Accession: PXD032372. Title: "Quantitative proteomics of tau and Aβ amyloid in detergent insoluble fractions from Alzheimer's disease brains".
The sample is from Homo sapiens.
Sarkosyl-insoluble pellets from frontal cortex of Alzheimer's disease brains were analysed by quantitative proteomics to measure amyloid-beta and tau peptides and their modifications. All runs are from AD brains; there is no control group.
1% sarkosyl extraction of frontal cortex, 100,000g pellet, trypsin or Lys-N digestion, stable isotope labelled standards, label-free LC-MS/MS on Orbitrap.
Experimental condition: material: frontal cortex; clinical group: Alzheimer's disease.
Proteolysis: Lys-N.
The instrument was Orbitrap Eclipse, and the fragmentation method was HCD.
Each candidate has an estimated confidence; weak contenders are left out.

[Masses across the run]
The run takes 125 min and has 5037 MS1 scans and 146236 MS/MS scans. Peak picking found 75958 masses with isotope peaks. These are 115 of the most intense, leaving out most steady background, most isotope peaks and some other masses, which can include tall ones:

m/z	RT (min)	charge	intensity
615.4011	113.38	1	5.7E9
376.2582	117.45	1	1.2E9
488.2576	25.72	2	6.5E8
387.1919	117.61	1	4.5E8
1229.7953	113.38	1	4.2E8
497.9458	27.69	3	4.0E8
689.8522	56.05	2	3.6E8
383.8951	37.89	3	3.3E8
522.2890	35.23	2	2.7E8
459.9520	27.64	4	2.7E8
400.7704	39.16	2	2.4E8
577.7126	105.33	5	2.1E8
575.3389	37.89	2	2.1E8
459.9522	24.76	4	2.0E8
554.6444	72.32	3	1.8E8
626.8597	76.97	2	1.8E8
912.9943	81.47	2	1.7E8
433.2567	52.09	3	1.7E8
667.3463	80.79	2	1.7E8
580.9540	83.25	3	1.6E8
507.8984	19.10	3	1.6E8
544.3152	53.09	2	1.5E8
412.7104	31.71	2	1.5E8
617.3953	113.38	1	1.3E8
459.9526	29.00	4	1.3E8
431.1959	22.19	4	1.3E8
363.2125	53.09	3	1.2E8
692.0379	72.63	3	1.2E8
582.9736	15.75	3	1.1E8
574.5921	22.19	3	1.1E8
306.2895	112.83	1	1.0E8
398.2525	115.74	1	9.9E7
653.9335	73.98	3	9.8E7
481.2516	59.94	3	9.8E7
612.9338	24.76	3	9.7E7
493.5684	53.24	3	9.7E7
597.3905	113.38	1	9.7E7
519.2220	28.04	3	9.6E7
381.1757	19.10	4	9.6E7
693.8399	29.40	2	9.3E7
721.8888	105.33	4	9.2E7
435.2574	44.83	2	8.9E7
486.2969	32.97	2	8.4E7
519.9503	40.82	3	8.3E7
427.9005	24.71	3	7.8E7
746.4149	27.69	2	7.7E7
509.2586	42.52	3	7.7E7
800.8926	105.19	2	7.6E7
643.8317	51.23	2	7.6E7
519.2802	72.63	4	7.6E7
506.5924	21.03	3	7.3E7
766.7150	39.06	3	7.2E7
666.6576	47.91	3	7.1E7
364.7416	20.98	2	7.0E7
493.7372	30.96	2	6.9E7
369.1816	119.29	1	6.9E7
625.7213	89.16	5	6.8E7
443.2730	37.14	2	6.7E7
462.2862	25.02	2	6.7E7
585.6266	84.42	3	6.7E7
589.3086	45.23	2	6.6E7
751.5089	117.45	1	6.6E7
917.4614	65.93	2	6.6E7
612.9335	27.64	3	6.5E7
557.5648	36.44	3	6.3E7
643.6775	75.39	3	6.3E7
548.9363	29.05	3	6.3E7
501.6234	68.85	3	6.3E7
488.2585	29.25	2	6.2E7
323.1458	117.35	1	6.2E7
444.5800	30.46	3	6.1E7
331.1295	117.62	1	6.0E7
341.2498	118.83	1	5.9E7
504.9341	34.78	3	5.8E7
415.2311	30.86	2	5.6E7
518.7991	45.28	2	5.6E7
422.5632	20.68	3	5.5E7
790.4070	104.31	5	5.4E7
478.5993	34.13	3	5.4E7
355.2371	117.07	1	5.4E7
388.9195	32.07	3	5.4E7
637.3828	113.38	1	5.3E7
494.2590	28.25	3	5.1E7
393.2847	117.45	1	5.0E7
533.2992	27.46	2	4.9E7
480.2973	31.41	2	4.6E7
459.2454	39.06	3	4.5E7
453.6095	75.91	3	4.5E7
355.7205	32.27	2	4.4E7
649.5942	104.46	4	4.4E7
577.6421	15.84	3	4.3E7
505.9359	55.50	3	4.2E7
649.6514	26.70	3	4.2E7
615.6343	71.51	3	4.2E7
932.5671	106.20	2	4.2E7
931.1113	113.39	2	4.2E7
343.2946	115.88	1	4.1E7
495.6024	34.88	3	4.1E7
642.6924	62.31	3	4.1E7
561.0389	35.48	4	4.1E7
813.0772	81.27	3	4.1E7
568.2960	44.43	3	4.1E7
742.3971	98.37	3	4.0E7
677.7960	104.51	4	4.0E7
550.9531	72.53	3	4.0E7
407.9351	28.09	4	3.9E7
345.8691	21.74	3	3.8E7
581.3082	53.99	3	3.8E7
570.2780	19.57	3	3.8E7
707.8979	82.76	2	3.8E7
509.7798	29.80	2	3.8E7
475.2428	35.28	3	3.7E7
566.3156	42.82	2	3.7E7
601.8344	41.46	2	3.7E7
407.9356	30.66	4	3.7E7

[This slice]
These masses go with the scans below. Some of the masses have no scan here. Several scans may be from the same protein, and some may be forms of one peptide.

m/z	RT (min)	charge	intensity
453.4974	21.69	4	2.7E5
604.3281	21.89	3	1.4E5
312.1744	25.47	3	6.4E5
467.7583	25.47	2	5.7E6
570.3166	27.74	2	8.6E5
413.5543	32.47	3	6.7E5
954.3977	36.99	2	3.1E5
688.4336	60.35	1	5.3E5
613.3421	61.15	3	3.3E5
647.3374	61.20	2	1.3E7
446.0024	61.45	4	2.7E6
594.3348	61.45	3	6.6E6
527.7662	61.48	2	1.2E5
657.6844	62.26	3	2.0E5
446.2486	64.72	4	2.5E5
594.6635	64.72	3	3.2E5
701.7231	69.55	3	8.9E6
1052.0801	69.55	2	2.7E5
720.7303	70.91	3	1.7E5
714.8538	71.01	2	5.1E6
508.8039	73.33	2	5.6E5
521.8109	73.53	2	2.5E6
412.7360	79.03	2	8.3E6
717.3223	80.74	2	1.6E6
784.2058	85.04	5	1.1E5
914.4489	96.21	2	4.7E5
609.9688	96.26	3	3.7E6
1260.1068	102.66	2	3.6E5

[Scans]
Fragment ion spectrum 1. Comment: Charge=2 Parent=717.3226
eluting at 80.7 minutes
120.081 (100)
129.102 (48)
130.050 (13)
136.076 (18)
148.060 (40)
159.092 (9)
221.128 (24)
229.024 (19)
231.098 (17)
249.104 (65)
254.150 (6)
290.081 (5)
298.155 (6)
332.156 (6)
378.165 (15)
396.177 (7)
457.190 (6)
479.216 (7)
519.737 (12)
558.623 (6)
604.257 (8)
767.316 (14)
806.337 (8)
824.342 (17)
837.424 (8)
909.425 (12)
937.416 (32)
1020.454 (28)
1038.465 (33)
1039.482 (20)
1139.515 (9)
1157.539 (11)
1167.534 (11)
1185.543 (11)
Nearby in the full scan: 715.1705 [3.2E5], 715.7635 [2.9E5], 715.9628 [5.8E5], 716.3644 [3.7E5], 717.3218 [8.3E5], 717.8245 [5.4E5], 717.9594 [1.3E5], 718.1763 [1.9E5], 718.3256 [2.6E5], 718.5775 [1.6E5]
Potential peptides:
1. KWC[+57.0215]EYGLTFTE (0.99)
Labelled peaks:
imm. F	120.081
y1-18	130.050
imm. Y	136.076
y1	148.060
imm. W	159.092
y2-18	231.098
y2	249.104
internal-C[+57.0215]E	290.081
b2-17	298.155
y3-18	378.165
y3	396.177
y4-18	479.216
b8^2+	519.737
b4	604.257
b5	767.316
b6-18	806.337
b6	824.342
a7	909.425
b7	937.416
b8-18	1020.454
b8	1038.465
a9	1157.539
b9-18	1167.534
b9	1185.543

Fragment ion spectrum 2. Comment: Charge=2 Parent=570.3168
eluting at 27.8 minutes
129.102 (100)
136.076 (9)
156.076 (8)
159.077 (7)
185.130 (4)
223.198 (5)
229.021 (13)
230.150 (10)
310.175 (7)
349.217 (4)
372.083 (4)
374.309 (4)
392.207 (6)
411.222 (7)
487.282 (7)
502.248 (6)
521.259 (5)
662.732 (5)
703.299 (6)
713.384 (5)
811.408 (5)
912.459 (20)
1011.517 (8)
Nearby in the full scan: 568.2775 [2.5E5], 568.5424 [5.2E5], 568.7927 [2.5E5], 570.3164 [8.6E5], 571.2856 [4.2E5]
Potential peptides:
1. KVTGTLETKY (0.99)
Labelled peaks:
imm. Y	136.076
y2	310.175
y3	411.222
b5	487.282
y7	811.408
y8	912.459
y9	1011.517

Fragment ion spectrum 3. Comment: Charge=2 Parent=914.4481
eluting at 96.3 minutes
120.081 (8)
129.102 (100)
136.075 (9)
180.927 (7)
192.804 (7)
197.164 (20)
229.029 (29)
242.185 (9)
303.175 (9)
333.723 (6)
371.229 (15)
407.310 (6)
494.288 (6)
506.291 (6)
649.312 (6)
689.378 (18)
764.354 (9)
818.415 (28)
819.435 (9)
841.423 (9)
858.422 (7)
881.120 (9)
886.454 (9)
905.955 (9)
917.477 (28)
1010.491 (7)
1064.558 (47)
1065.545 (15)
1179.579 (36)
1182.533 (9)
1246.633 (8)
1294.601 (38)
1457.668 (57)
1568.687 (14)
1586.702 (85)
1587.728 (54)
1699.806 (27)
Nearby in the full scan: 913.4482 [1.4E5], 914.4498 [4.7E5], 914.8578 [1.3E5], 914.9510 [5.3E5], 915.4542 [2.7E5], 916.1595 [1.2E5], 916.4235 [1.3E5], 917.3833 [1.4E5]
Potential peptides:
1. KIEYDDFVEC[+57.0215]LLRQ (0.99)
Labelled peaks:
imm. F	120.081
imm. Y	136.075
b2	242.185
y2	303.175
b3	371.229
b5	649.312
y5	689.378
b6	764.354
y6	818.415
b13^2+	841.423
parent-17^2+	905.955
y7	917.477
b8	1010.491
y8	1064.558
y9	1179.579
y10	1294.601
y11	1457.668
y12-18	1568.687
y12	1586.702
y13	1699.806

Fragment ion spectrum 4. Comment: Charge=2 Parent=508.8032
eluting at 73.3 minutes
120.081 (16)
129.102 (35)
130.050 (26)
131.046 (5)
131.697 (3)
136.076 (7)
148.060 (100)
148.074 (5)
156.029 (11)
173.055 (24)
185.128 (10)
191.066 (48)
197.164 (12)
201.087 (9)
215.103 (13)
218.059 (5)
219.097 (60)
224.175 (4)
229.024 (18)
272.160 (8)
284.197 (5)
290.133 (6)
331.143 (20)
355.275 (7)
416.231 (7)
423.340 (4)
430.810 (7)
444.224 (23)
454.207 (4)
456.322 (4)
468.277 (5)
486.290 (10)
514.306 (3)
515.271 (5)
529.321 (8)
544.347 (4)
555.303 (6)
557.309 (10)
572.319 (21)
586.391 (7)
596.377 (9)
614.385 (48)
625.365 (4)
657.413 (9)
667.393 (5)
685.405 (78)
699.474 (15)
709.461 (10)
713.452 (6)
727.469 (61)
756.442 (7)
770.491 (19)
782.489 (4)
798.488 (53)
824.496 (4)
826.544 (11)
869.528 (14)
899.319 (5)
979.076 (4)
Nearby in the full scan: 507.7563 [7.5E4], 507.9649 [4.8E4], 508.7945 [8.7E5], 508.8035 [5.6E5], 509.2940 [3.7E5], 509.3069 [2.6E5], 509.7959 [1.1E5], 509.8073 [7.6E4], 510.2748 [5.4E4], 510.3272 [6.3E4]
Potential peptides:
1. KLTLSALVDG (0.90)
Labelled peaks:
y2-18	173.055
y2	191.066
b2-18	224.175
internal-LSA	272.160
internal-ALV	284.197
y3	290.133
b4	456.322
a6	586.391
b6-18	596.377
b6	614.385
a7	699.474
b7-18	709.461
b7	727.469
b8	826.544

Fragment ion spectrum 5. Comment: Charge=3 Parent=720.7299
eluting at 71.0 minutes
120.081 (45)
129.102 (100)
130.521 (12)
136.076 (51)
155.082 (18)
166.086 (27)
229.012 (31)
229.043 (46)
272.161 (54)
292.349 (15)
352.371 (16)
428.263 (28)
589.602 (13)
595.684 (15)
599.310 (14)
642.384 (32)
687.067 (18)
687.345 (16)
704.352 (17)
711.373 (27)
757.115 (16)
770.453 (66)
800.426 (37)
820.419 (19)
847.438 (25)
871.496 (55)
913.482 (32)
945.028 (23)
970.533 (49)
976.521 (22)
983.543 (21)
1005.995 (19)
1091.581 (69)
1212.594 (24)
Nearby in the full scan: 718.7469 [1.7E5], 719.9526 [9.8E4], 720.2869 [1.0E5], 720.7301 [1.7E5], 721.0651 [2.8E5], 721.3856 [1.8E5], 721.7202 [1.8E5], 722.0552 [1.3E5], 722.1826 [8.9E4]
Potential peptides: not identified

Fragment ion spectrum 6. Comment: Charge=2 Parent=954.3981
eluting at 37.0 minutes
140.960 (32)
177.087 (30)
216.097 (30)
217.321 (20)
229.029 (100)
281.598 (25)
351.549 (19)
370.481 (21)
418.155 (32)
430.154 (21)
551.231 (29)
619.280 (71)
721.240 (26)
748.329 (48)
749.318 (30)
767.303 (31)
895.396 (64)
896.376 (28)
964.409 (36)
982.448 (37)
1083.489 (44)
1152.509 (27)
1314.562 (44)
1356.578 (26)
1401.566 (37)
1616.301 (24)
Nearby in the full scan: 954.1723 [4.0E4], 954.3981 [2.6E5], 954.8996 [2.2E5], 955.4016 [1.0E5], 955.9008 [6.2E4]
Potential peptides:
1. KSC[+57.0215]SGVEFSTSGSSNTDTG (0.90)
Labelled peaks:
y2	177.087
internal-NT	216.097
internal-SNTD	418.155
b6	619.280
b7	748.329
b15-18^2+	749.318
b8	895.396
b9-18	964.409
b10	1083.489
b11-18	1152.509
b13	1314.562

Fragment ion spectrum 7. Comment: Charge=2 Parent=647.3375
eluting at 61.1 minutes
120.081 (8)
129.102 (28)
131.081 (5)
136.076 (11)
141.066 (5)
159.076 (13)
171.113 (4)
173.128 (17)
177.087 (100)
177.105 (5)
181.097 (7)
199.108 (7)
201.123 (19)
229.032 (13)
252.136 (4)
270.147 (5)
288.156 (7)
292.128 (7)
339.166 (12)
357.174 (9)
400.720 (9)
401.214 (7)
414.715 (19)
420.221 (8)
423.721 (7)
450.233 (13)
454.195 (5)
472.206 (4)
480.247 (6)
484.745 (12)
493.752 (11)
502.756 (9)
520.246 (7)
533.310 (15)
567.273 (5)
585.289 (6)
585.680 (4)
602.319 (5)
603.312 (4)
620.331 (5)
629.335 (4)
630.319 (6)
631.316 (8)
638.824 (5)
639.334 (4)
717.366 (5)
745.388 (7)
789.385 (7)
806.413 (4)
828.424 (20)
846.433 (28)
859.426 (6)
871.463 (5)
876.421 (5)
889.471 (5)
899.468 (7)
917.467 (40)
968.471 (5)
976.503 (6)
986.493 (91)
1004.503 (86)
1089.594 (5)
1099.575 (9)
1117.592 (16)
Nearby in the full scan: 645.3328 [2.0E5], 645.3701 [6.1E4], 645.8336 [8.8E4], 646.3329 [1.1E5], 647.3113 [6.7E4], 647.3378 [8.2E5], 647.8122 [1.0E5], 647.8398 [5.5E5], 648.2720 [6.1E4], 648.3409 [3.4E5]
Potential peptides:
1. KYQLDPTASISA (0.99)
Labelled peaks:
imm. Y	136.076
y2-18	159.076
internal-PT-28	171.113
internal-SI-28	173.128
y2	177.087
internal-PT-18	181.097
internal-PT	199.108
internal-SI	201.123
internal-PTA-18	252.136
internal-PTA	270.147
internal-SIS	288.156
internal-YQ	292.128
internal-QLD	357.174
b7-18^2+	414.715
b3	420.221
b7^2+	423.721
b8-18^2+	450.233
b9-18^2+	493.752
b9^2+	502.756
b4	533.310
b5-18	630.319
b5-17	631.316
parent-17^2+	638.824
b6	745.388
b7-18	828.424
b7	846.433
a8	889.471
b8-18	899.468
b8	917.467
a9	976.503
b9-18	986.493
b9	1004.503
a10	1089.594
b10-18	1099.575
b10	1117.592

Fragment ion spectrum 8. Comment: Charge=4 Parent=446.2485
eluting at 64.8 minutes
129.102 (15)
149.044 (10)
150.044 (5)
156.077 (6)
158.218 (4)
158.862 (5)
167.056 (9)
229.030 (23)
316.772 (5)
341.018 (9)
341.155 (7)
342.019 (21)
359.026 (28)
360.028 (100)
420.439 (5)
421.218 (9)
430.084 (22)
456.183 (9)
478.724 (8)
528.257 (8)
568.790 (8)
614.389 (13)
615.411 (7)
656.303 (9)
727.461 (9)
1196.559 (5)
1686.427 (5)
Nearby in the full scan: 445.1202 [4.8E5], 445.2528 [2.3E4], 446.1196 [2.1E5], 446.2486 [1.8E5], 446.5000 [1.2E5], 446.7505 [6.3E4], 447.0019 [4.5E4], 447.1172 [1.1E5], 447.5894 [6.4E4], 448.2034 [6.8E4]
Potential peptides:
1. KLTLSALVDGKSIN[+0.9840]AGGH (0.90)
Labelled peaks:
y1	156.077
y4	341.155
y9^2+	421.218
y5	456.183
y10^2+	478.724
y11^2+	528.257
b6	614.389
y7	656.303
b7	727.461

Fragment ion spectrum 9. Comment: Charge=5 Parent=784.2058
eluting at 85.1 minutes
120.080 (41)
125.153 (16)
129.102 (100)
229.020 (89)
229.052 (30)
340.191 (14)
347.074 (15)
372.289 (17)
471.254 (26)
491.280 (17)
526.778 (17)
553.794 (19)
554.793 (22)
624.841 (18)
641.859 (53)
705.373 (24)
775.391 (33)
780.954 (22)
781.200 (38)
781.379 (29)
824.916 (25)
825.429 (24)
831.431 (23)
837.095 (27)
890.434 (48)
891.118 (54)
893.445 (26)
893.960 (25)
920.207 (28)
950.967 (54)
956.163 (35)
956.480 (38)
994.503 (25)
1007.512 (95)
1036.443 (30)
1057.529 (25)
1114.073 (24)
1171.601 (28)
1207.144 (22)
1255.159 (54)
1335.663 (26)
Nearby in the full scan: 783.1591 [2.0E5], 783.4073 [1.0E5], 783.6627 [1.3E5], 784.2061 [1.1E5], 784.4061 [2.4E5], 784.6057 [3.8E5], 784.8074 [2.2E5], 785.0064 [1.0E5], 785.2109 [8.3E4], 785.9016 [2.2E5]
Potential peptides:
1. KLGGDPEKINPVC[+57.0215]PADLVIDHSIQVDFNRRADSLQ (0.60)
Labelled peaks:
imm. F	120.080
b5	471.254
y9^2+	553.794
b12^2+	624.841
y14^2+	824.916
y22^3+	837.095
y23^3+	890.434
y15^2+	893.445
b17-18^2+	893.960
y16^2+	950.967
y17^2+	1007.512
y22^2+	1255.159

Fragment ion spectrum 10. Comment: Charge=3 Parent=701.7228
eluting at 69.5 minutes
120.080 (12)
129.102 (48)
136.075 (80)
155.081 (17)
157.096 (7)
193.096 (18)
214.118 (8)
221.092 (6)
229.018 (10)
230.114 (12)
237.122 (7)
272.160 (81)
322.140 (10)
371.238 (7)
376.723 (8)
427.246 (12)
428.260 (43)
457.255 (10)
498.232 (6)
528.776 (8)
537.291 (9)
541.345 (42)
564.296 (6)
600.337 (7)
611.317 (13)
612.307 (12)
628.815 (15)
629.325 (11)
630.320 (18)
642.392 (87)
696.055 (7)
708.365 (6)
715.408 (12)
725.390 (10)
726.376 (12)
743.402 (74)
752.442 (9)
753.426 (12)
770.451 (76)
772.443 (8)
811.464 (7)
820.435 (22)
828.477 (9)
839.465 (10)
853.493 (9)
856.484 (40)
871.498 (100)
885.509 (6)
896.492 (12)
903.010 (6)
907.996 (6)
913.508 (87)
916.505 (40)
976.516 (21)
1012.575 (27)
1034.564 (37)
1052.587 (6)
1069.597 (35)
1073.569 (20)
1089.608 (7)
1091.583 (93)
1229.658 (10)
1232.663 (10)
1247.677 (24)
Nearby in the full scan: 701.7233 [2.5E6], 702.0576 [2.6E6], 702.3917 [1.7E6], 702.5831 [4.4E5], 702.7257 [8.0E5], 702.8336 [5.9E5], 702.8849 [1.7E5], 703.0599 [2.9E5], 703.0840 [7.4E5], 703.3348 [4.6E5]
Potential peptides:
1. KVNNSSLIGVGYTQTLRPGV (0.99)
Labelled peaks:
imm. Y	136.075
internal-PG	155.081
y2-18	157.096
internal-GY-28	193.096
internal-VN	214.118
internal-GY	221.092
internal-TQ	230.114
y3	272.160
internal-GYT	322.140
internal-TLR	371.238
y7-18^2+	376.723
y8-18^2+	427.246
y4	428.260
b9^2+	457.255
y10-18^2+	537.291
y5	541.345
b6-18	612.307
b6	630.320
y6	642.392
a7	715.408
b7-18	725.390
b7-17	726.376
b7	743.402
y7-18	752.442
y7-17	753.426
y7	770.451
b8-17	839.465
y8-18	853.493
b8	856.484
y8	871.498
a9	885.509
b17-17^2+	907.996
b9	913.508
b17^2+	916.505
b10	1012.575
y9	1034.564
b11	1069.597
y10-18	1073.569
y10	1091.583
y12-18	1229.658
b12	1232.663
y12	1247.677

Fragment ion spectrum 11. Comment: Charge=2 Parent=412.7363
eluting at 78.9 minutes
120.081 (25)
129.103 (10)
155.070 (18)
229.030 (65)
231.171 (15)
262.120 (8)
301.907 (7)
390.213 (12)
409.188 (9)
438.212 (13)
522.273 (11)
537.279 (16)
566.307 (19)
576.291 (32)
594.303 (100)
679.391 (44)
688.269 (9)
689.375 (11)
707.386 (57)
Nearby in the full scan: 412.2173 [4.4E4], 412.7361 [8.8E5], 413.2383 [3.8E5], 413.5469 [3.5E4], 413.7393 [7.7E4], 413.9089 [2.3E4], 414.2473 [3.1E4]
Potential peptides:
1. KGFGFGLV (0.99)
Labelled peaks:
imm. F	120.081
y2	231.171
internal-GFG	262.120
b4	390.213
internal-GFGF	409.188
b5	537.279
a6	566.307
b6-18	576.291
b6	594.303
a7	679.391
b7-18	689.375
b7	707.386

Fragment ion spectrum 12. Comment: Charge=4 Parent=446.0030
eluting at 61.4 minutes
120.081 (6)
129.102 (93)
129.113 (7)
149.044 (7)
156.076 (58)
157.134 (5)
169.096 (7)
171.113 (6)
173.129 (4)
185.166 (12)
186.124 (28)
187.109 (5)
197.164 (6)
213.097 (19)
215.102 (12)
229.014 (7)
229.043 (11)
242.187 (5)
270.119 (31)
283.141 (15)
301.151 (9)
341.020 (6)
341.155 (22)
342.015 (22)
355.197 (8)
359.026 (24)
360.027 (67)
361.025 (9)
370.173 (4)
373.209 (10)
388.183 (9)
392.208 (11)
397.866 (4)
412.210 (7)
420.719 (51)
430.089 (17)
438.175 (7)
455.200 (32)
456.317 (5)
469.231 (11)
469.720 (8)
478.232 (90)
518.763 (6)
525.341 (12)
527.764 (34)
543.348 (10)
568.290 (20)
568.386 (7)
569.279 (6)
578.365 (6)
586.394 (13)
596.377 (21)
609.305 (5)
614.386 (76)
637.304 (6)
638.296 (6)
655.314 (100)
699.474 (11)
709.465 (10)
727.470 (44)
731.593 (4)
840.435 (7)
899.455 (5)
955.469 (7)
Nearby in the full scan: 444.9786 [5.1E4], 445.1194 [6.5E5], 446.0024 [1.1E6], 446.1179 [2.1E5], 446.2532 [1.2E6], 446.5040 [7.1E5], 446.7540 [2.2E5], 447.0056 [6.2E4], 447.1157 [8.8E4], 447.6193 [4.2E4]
Relative to scan 8, the neutral mass is about 0.98 Da lighter. Shared peaks include scan 8's b6, b7, y1 and y4. Moved by the same mass, divided by the ion's charge: scan 8's y5 to 455.200, y7 to 655.314, y9^2+ to 420.719, y10^2+ to 478.232, y11^2+ to 527.764.
Potential peptides:
1. KLTLSALVDGKSINAGGH (0.99)
Labelled peaks:
y1	156.076
internal-GK	186.124
internal-VD-28	187.109
y2	213.097
internal-VD	215.102
b2	242.187
y3	270.119
internal-DGK	301.151
y4	341.155
internal-TLSA	373.209
internal-DGKS	388.183
y8^2+	392.208
y9-17^2+	412.210
y9^2+	420.719
y5-17	438.175
y5	455.200
b4	456.317
y10-18^2+	469.231
y10-17^2+	469.720
y10^2+	478.232
y11-18^2+	518.763
b5-18	525.341
y11^2+	527.764
b5	543.348
a6	586.394
b6-18	596.377
b6	614.386
y7-18	637.304
y7	655.314
a7	699.474
b7-18	709.465
b7	727.470
y9	840.435

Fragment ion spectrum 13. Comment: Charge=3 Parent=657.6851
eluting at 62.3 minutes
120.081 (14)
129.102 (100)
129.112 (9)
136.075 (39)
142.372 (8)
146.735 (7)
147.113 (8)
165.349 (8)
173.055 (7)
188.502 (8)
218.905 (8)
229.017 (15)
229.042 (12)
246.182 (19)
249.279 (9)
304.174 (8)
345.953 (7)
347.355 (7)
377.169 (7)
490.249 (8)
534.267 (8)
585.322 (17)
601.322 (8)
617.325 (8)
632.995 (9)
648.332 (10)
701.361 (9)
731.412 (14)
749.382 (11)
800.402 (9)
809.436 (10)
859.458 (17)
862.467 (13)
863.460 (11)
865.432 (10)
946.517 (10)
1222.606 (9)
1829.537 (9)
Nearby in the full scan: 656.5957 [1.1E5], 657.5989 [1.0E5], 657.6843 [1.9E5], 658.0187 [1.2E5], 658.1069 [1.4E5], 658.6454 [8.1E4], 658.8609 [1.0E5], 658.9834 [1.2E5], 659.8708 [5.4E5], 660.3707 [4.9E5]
Potential peptides:
1. KYVAADTLYSQIKEDVK (0.90)
Labelled peaks:
y1-18	129.102
imm. Y	136.075
y1	147.113
y2	246.182
y4	490.249
y5-17	601.322
b6	648.332
b7	749.382
b8	862.467
y8	946.517
b11-18	1222.606

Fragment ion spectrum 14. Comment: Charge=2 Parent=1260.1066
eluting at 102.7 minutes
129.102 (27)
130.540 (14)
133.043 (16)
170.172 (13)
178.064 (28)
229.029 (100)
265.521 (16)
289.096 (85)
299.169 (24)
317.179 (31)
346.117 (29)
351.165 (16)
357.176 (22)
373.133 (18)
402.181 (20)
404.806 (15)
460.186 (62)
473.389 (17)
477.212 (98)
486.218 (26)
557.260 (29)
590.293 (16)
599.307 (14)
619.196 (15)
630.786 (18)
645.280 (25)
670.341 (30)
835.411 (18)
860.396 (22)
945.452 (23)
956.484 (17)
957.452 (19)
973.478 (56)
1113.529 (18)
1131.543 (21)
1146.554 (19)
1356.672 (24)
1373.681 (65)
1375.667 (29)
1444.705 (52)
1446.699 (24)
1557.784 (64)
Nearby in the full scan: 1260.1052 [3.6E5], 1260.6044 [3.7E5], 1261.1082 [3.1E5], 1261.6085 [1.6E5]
Potential peptides:
1. KWNTDNTLGTEIAIEDQIC[+57.0215]QGL (0.90)
Labelled peaks:
imm. C(cam)	133.043
internal-C[+57.0215]Q	289.096
y3-18	299.169
y3	317.179
internal-C[+57.0215]QG	346.117
internal-DQI	357.176
internal-EDQ	373.133
internal-QIC[+57.0215]	402.181
y4-17	460.186
y4	477.212
internal-IEDQ	486.218
y5	590.293
b11^2+	630.786
b15-17^2+	835.411
b7	860.396
b8	973.478
b10-18	1113.529
b10	1131.543
y10	1146.554
b12	1373.681
b13	1444.705
b14	1557.784

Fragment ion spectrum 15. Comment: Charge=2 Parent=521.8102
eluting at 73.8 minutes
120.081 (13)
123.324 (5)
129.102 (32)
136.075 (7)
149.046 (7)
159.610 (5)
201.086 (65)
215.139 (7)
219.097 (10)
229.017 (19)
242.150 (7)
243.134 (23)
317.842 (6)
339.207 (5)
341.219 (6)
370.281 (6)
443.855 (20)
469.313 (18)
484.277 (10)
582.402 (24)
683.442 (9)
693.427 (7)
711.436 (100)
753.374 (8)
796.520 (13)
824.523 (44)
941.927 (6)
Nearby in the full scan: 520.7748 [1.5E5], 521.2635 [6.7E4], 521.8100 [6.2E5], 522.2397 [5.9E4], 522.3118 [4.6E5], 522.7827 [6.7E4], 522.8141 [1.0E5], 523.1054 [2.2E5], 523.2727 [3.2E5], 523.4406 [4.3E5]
Potential peptides:
1. KVGLALELEA (0.90)
Labelled peaks:
y2-18	201.086
internal-LE-28	215.139
y2	219.097
internal-GLA	242.150
internal-LE	243.134
internal-VGLA	341.219
b5	469.313
b6	582.402
a7	683.442
b7-18	693.427
b7	711.436
b8	824.523

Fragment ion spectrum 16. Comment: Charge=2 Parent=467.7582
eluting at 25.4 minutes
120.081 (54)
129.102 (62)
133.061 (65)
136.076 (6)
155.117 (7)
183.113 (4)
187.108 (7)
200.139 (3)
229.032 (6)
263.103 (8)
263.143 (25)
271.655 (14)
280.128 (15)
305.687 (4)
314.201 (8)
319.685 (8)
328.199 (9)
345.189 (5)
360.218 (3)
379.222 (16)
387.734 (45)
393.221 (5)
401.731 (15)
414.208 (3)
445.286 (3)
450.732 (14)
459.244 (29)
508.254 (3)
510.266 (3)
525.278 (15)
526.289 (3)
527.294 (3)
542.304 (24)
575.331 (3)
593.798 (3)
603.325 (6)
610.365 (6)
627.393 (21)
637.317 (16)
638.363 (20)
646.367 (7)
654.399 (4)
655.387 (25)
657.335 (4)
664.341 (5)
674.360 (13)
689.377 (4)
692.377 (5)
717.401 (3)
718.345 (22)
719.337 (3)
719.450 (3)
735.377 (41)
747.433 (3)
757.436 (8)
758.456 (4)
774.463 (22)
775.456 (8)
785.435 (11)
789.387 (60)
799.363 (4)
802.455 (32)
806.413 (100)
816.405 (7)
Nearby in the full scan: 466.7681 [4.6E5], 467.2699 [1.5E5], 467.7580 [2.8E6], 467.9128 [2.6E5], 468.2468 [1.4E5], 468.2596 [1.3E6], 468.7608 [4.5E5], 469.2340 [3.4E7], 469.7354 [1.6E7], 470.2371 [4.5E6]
Potential peptides:
1. KAARDIFN (0.99)
Labelled peaks:
imm. F	120.081
y1	133.061
b2-17	183.113
b2	200.139
y2-17	263.103
b5-17^2+	263.143
b5^2+	271.655
y2	280.128
b6-17^2+	319.685
b6^2+	328.199
b7^2+	401.731
internal-AARD	414.208
parent-17^2+	459.244
b5-17	525.278
b5	542.304
a6	627.393
b6-17	638.363
b6	655.387
y5	664.341
y6-17	718.345
y6	735.377
a7	774.463
b7-17	785.435
y7-17	789.387
b7	802.455
y7	806.413

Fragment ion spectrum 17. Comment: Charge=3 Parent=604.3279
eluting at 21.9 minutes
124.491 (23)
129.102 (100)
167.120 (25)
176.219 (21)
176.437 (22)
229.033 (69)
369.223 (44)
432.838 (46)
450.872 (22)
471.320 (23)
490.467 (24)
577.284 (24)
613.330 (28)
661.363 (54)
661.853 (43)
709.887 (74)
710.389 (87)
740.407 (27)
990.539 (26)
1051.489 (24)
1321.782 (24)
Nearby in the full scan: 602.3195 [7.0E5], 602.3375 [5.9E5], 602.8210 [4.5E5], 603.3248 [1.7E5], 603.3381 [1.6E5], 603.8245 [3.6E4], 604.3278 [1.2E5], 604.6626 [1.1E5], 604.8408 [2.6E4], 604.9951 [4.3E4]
Potential peptides:
1. KYTPPPHHIGKGEPRP (0.90)
Labelled peaks:
y3	369.223
y12^2+	661.363
y13^2+	709.887
y13^2+ M+1	710.389
y7	740.407
y9	990.539

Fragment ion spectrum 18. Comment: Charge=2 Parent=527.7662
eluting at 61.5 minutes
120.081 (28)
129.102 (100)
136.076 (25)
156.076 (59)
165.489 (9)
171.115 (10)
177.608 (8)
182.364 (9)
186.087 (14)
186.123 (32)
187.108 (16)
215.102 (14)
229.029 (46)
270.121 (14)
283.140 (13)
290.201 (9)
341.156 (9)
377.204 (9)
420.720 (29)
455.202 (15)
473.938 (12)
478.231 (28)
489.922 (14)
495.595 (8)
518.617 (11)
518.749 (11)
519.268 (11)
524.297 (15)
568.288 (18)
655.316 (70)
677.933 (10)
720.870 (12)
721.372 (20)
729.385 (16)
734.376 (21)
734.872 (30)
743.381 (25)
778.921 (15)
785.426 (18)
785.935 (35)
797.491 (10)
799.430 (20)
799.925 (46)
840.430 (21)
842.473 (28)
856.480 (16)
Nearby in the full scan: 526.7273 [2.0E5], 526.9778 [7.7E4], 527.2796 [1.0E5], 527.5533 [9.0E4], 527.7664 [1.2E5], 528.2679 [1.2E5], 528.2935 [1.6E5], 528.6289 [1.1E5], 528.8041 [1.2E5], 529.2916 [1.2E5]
Compared with scan 12, the neutral mass is about 726.47 Da lighter. The peaks in common include that scan's y1, y3, y4, y5, y7, y9, y9^2+ and y10^2+.
Potential peptides:
1. VDGKSINAGGH (0.99)
Labelled peaks:
y1	156.076
internal-AGG	186.087
a2	187.108
b2	215.102
y3	270.121
y4	341.156
y9^2+	420.720
y5	455.202
y10^2+	478.231
y6	568.288
y7	655.316
b8	785.426
y9	840.430

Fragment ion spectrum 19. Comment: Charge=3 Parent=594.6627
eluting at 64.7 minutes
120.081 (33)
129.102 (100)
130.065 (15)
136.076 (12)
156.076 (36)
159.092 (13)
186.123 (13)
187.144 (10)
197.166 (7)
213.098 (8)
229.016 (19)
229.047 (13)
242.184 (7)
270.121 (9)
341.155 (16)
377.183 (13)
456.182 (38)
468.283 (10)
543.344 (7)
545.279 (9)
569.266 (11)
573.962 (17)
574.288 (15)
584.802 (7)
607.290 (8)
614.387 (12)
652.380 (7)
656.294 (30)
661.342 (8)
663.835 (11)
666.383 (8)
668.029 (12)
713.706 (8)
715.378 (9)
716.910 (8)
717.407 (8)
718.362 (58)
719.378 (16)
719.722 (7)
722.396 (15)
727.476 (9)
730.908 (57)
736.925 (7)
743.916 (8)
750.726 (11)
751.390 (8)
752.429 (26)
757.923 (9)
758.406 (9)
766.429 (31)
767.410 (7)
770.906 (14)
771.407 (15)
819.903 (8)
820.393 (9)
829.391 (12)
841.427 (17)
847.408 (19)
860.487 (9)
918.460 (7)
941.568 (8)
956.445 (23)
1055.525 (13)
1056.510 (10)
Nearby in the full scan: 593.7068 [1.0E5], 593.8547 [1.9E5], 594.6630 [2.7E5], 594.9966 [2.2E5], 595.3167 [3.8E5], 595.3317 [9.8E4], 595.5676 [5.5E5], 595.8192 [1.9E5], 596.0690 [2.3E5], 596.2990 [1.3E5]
The same neutral mass as scan 8, at another charge and at about the same time. Shared peaks include that scan's b6, b7, y1, y4, y5 and y7.
Potential peptides:
1. KLTLSALVDGKSIN[+0.9840]AGGH (0.99)
Labelled peaks:
y1	156.076
y2	213.098
b2	242.184
y3	270.121
y4	341.155
y5	456.182
b5	543.344
y6	569.266
y12^2+	584.802
b6	614.387
y7	656.294
y14^2+	663.835
b7	727.476
y16^2+	770.906
y16^2+ M+1	771.407
y9	841.427
b9	941.568
y10	956.445
y11	1055.525

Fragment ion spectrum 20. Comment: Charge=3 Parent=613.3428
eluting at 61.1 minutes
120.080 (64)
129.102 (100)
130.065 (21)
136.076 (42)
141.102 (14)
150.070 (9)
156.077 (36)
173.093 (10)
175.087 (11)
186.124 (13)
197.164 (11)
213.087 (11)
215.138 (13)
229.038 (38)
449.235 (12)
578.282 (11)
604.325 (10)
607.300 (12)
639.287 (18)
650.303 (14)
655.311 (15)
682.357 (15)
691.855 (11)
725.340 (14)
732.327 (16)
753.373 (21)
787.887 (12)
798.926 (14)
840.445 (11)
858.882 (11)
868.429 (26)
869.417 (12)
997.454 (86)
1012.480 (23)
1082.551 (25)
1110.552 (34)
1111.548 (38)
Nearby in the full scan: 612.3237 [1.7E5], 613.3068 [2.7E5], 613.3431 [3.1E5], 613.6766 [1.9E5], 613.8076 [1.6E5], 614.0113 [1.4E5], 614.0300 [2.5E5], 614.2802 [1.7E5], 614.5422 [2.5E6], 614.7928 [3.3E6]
Potential peptides:
1. KLTLSALVDGK[+57.0215]SINAGGH (0.25)
2. KLTLSALVD[+57.0215]GKSINAGGH (0.10)
Labelled peaks under the best match:
y1	156.077
y9^2+	449.235
y7	655.311
y14^2+	691.855
y16^2+	798.926
y8	840.445
y10	1012.480
y11	1111.548

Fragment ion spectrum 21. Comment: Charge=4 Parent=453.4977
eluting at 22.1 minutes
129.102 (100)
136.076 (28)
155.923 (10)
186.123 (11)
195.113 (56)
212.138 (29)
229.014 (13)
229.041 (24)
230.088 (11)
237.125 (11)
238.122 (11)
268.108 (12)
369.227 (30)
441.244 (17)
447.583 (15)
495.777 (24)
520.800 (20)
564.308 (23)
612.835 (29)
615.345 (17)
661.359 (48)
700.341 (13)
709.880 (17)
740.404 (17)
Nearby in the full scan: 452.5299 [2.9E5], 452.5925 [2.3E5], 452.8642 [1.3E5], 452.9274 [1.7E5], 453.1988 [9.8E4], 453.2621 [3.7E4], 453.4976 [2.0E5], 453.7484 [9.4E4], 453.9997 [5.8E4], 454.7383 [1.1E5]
The same neutral mass as scan 17, at another charge and at about the same time. Recurring here: that scan's y3, y7, y12^2+ and y13^2+.
Potential peptides:
1. KYTPPPHHIGKGEPRP (0.90)
Labelled peaks:
imm. Y	136.076
internal-GK	186.123
internal-PP	195.113
b4-17^2+	237.125
y3	369.227
y12^3+	441.244
y9^2+	495.777
y10^2+	564.308
y11^2+	612.835
y12^2+	661.359
y13^2+	709.880
y7	740.404

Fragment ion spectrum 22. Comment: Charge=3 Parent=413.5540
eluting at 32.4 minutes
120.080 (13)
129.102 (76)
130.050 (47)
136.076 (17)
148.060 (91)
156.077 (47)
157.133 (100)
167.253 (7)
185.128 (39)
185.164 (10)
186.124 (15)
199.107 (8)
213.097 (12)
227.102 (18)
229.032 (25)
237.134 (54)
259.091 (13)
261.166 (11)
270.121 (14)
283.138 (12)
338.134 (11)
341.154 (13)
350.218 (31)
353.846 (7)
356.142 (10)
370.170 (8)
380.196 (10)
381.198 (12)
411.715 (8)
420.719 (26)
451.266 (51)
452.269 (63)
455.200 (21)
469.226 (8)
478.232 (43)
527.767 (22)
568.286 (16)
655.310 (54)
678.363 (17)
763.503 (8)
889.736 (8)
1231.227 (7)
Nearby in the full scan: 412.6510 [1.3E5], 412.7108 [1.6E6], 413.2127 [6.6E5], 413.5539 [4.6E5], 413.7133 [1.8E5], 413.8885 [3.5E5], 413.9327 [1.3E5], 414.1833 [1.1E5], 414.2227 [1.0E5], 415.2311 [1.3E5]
Against scan 18, this peptide measures about 184.12 Da heavier. Recurring here: scan 18's y1, y3, y4, y5, y6, y7, y9^2+ and y10^2+.
Potential peptides:
1. ALVDGKSINAGGH (0.99)
Labelled peaks:
y1	156.077
a2	157.133
b2	185.128
y2	213.097
y3	270.121
y4	341.154
y9-18^2+	411.715
y9^2+	420.719
y5	455.200
y10-18^2+	469.226
y10^2+	478.232
y11^2+	527.767
y6	568.286
y7	655.310

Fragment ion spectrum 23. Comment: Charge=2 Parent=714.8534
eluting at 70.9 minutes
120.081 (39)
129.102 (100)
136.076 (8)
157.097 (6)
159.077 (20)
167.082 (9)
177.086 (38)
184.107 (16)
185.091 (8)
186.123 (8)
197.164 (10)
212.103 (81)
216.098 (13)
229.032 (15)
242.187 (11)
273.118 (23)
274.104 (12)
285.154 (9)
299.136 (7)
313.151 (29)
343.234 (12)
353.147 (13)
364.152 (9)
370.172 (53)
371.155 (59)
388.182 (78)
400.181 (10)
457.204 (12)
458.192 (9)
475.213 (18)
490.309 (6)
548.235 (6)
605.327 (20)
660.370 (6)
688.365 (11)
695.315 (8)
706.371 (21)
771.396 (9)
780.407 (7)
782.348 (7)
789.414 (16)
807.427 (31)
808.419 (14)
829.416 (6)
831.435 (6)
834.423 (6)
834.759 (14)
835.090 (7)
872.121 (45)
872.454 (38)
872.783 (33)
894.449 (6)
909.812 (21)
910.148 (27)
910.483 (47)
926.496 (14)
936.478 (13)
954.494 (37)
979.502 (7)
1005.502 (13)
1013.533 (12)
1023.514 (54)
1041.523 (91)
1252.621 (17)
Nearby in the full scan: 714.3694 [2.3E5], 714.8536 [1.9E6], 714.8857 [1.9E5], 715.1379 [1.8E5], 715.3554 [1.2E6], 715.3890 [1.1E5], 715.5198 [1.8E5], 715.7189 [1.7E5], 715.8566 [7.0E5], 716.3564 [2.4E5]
Potential peptides:
1. KLTFDTTFSPNTG (0.99)
Labelled peaks:
imm. F	120.081
internal-SP-28	157.097
y2-18	159.077
internal-SP-18	167.082
y2	177.086
internal-PN-28	184.107
internal-SP	185.091
internal-PN	212.103
internal-NT	216.098
b2	242.187
y3-18	273.118
y3-17	274.104
internal-SPN	299.136
internal-PNT	313.151
b3	343.234
internal-TFD	364.152
y4-18	370.172
y4-17	371.155
y4	388.182
internal-SPNT	400.181
y5-18	457.204
y5-17	458.192
y5	475.213
b4	490.309
b5	605.327
b6-18	688.365
b6	706.371
b7-18	789.414
b7	807.427
a8	926.496
b8-18	936.478
b8	954.494
a9	1013.533
b9-18	1023.514
b9	1041.523
b11	1252.621

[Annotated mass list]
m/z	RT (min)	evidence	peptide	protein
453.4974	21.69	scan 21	KYTPPPHHIGKGEPRP	NDUFS5
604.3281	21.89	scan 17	KYTPPPHHIGKGEPRP	NDUFS5
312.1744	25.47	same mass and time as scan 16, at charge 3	KAARDIFN	VDAC2
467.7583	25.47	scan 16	KAARDIFN	VDAC2
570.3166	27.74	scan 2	KVTGTLETKY	VDAC2
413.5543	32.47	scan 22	ALVDGKSINAGGH	VDAC2
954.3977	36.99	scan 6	KSC[+57.0215]SGVEFSTSGSSNTDTG	VDAC2
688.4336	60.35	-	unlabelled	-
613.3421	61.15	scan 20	KLTLSALVDGK[+57.0215]SINAGGH (only a guess)	VDAC2, if the peptide is right
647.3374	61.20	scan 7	KYQLDPTASISA	VDAC2
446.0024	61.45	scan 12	KLTLSALVDGKSINAGGH	VDAC2
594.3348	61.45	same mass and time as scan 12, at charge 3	KLTLSALVDGKSINAGGH	VDAC2
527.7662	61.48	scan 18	VDGKSINAGGH	VDAC2
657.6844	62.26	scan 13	KYVAADTLYSQIKEDVK	DST
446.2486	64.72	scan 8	KLTLSALVDGKSIN[+0.9840]AGGH	VDAC2
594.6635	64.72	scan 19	KLTLSALVDGKSIN[+0.9840]AGGH	VDAC2
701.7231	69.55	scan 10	KVNNSSLIGVGYTQTLRPGV	VDAC2
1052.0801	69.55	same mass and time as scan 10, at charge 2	KVNNSSLIGVGYTQTLRPGV	VDAC2
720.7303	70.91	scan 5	unlabelled	-
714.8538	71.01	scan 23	KLTFDTTFSPNTG	VDAC2
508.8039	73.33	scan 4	KLTLSALVDG	VDAC2
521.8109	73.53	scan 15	KVGLALELEA	VDAC2
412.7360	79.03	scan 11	KGFGFGLV	VDAC2
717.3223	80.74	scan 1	KWC[+57.0215]EYGLTFTE	VDAC2
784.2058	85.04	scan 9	KLGGDPEKINPVC[+57.0215]PADLVIDHSIQVDFNRRADSLQ (uncertain)	ACO1, if the peptide is right
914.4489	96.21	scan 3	KIEYDDFVEC[+57.0215]LLRQ	NDUFS5
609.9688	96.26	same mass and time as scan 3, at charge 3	KIEYDDFVEC[+57.0215]LLRQ	NDUFS5
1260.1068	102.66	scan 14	KWNTDNTLGTEIAIEDQIC[+57.0215]QGL	VDAC2

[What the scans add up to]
- Scans 1, 2, 4, 6, 7, 8, 10, 11, 12, 14, 15, 16, 18, 19, 22 and 23: 14 peptides of Non-selective voltage-gated ion channel VDAC2 (VDAC2, P45880). These scans cover residues 23-38, 45-119 and 235-294 of its 294 residues. Scan 20 may belong here too.
- Scans 3, 17 and 21: 2 peptides of NADH dehydrogenase [ubiquinone] iron-sulfur protein 5 (NDUFS5, O43920). These scans cover residues 57-70 and 91-106 of its 106 residues.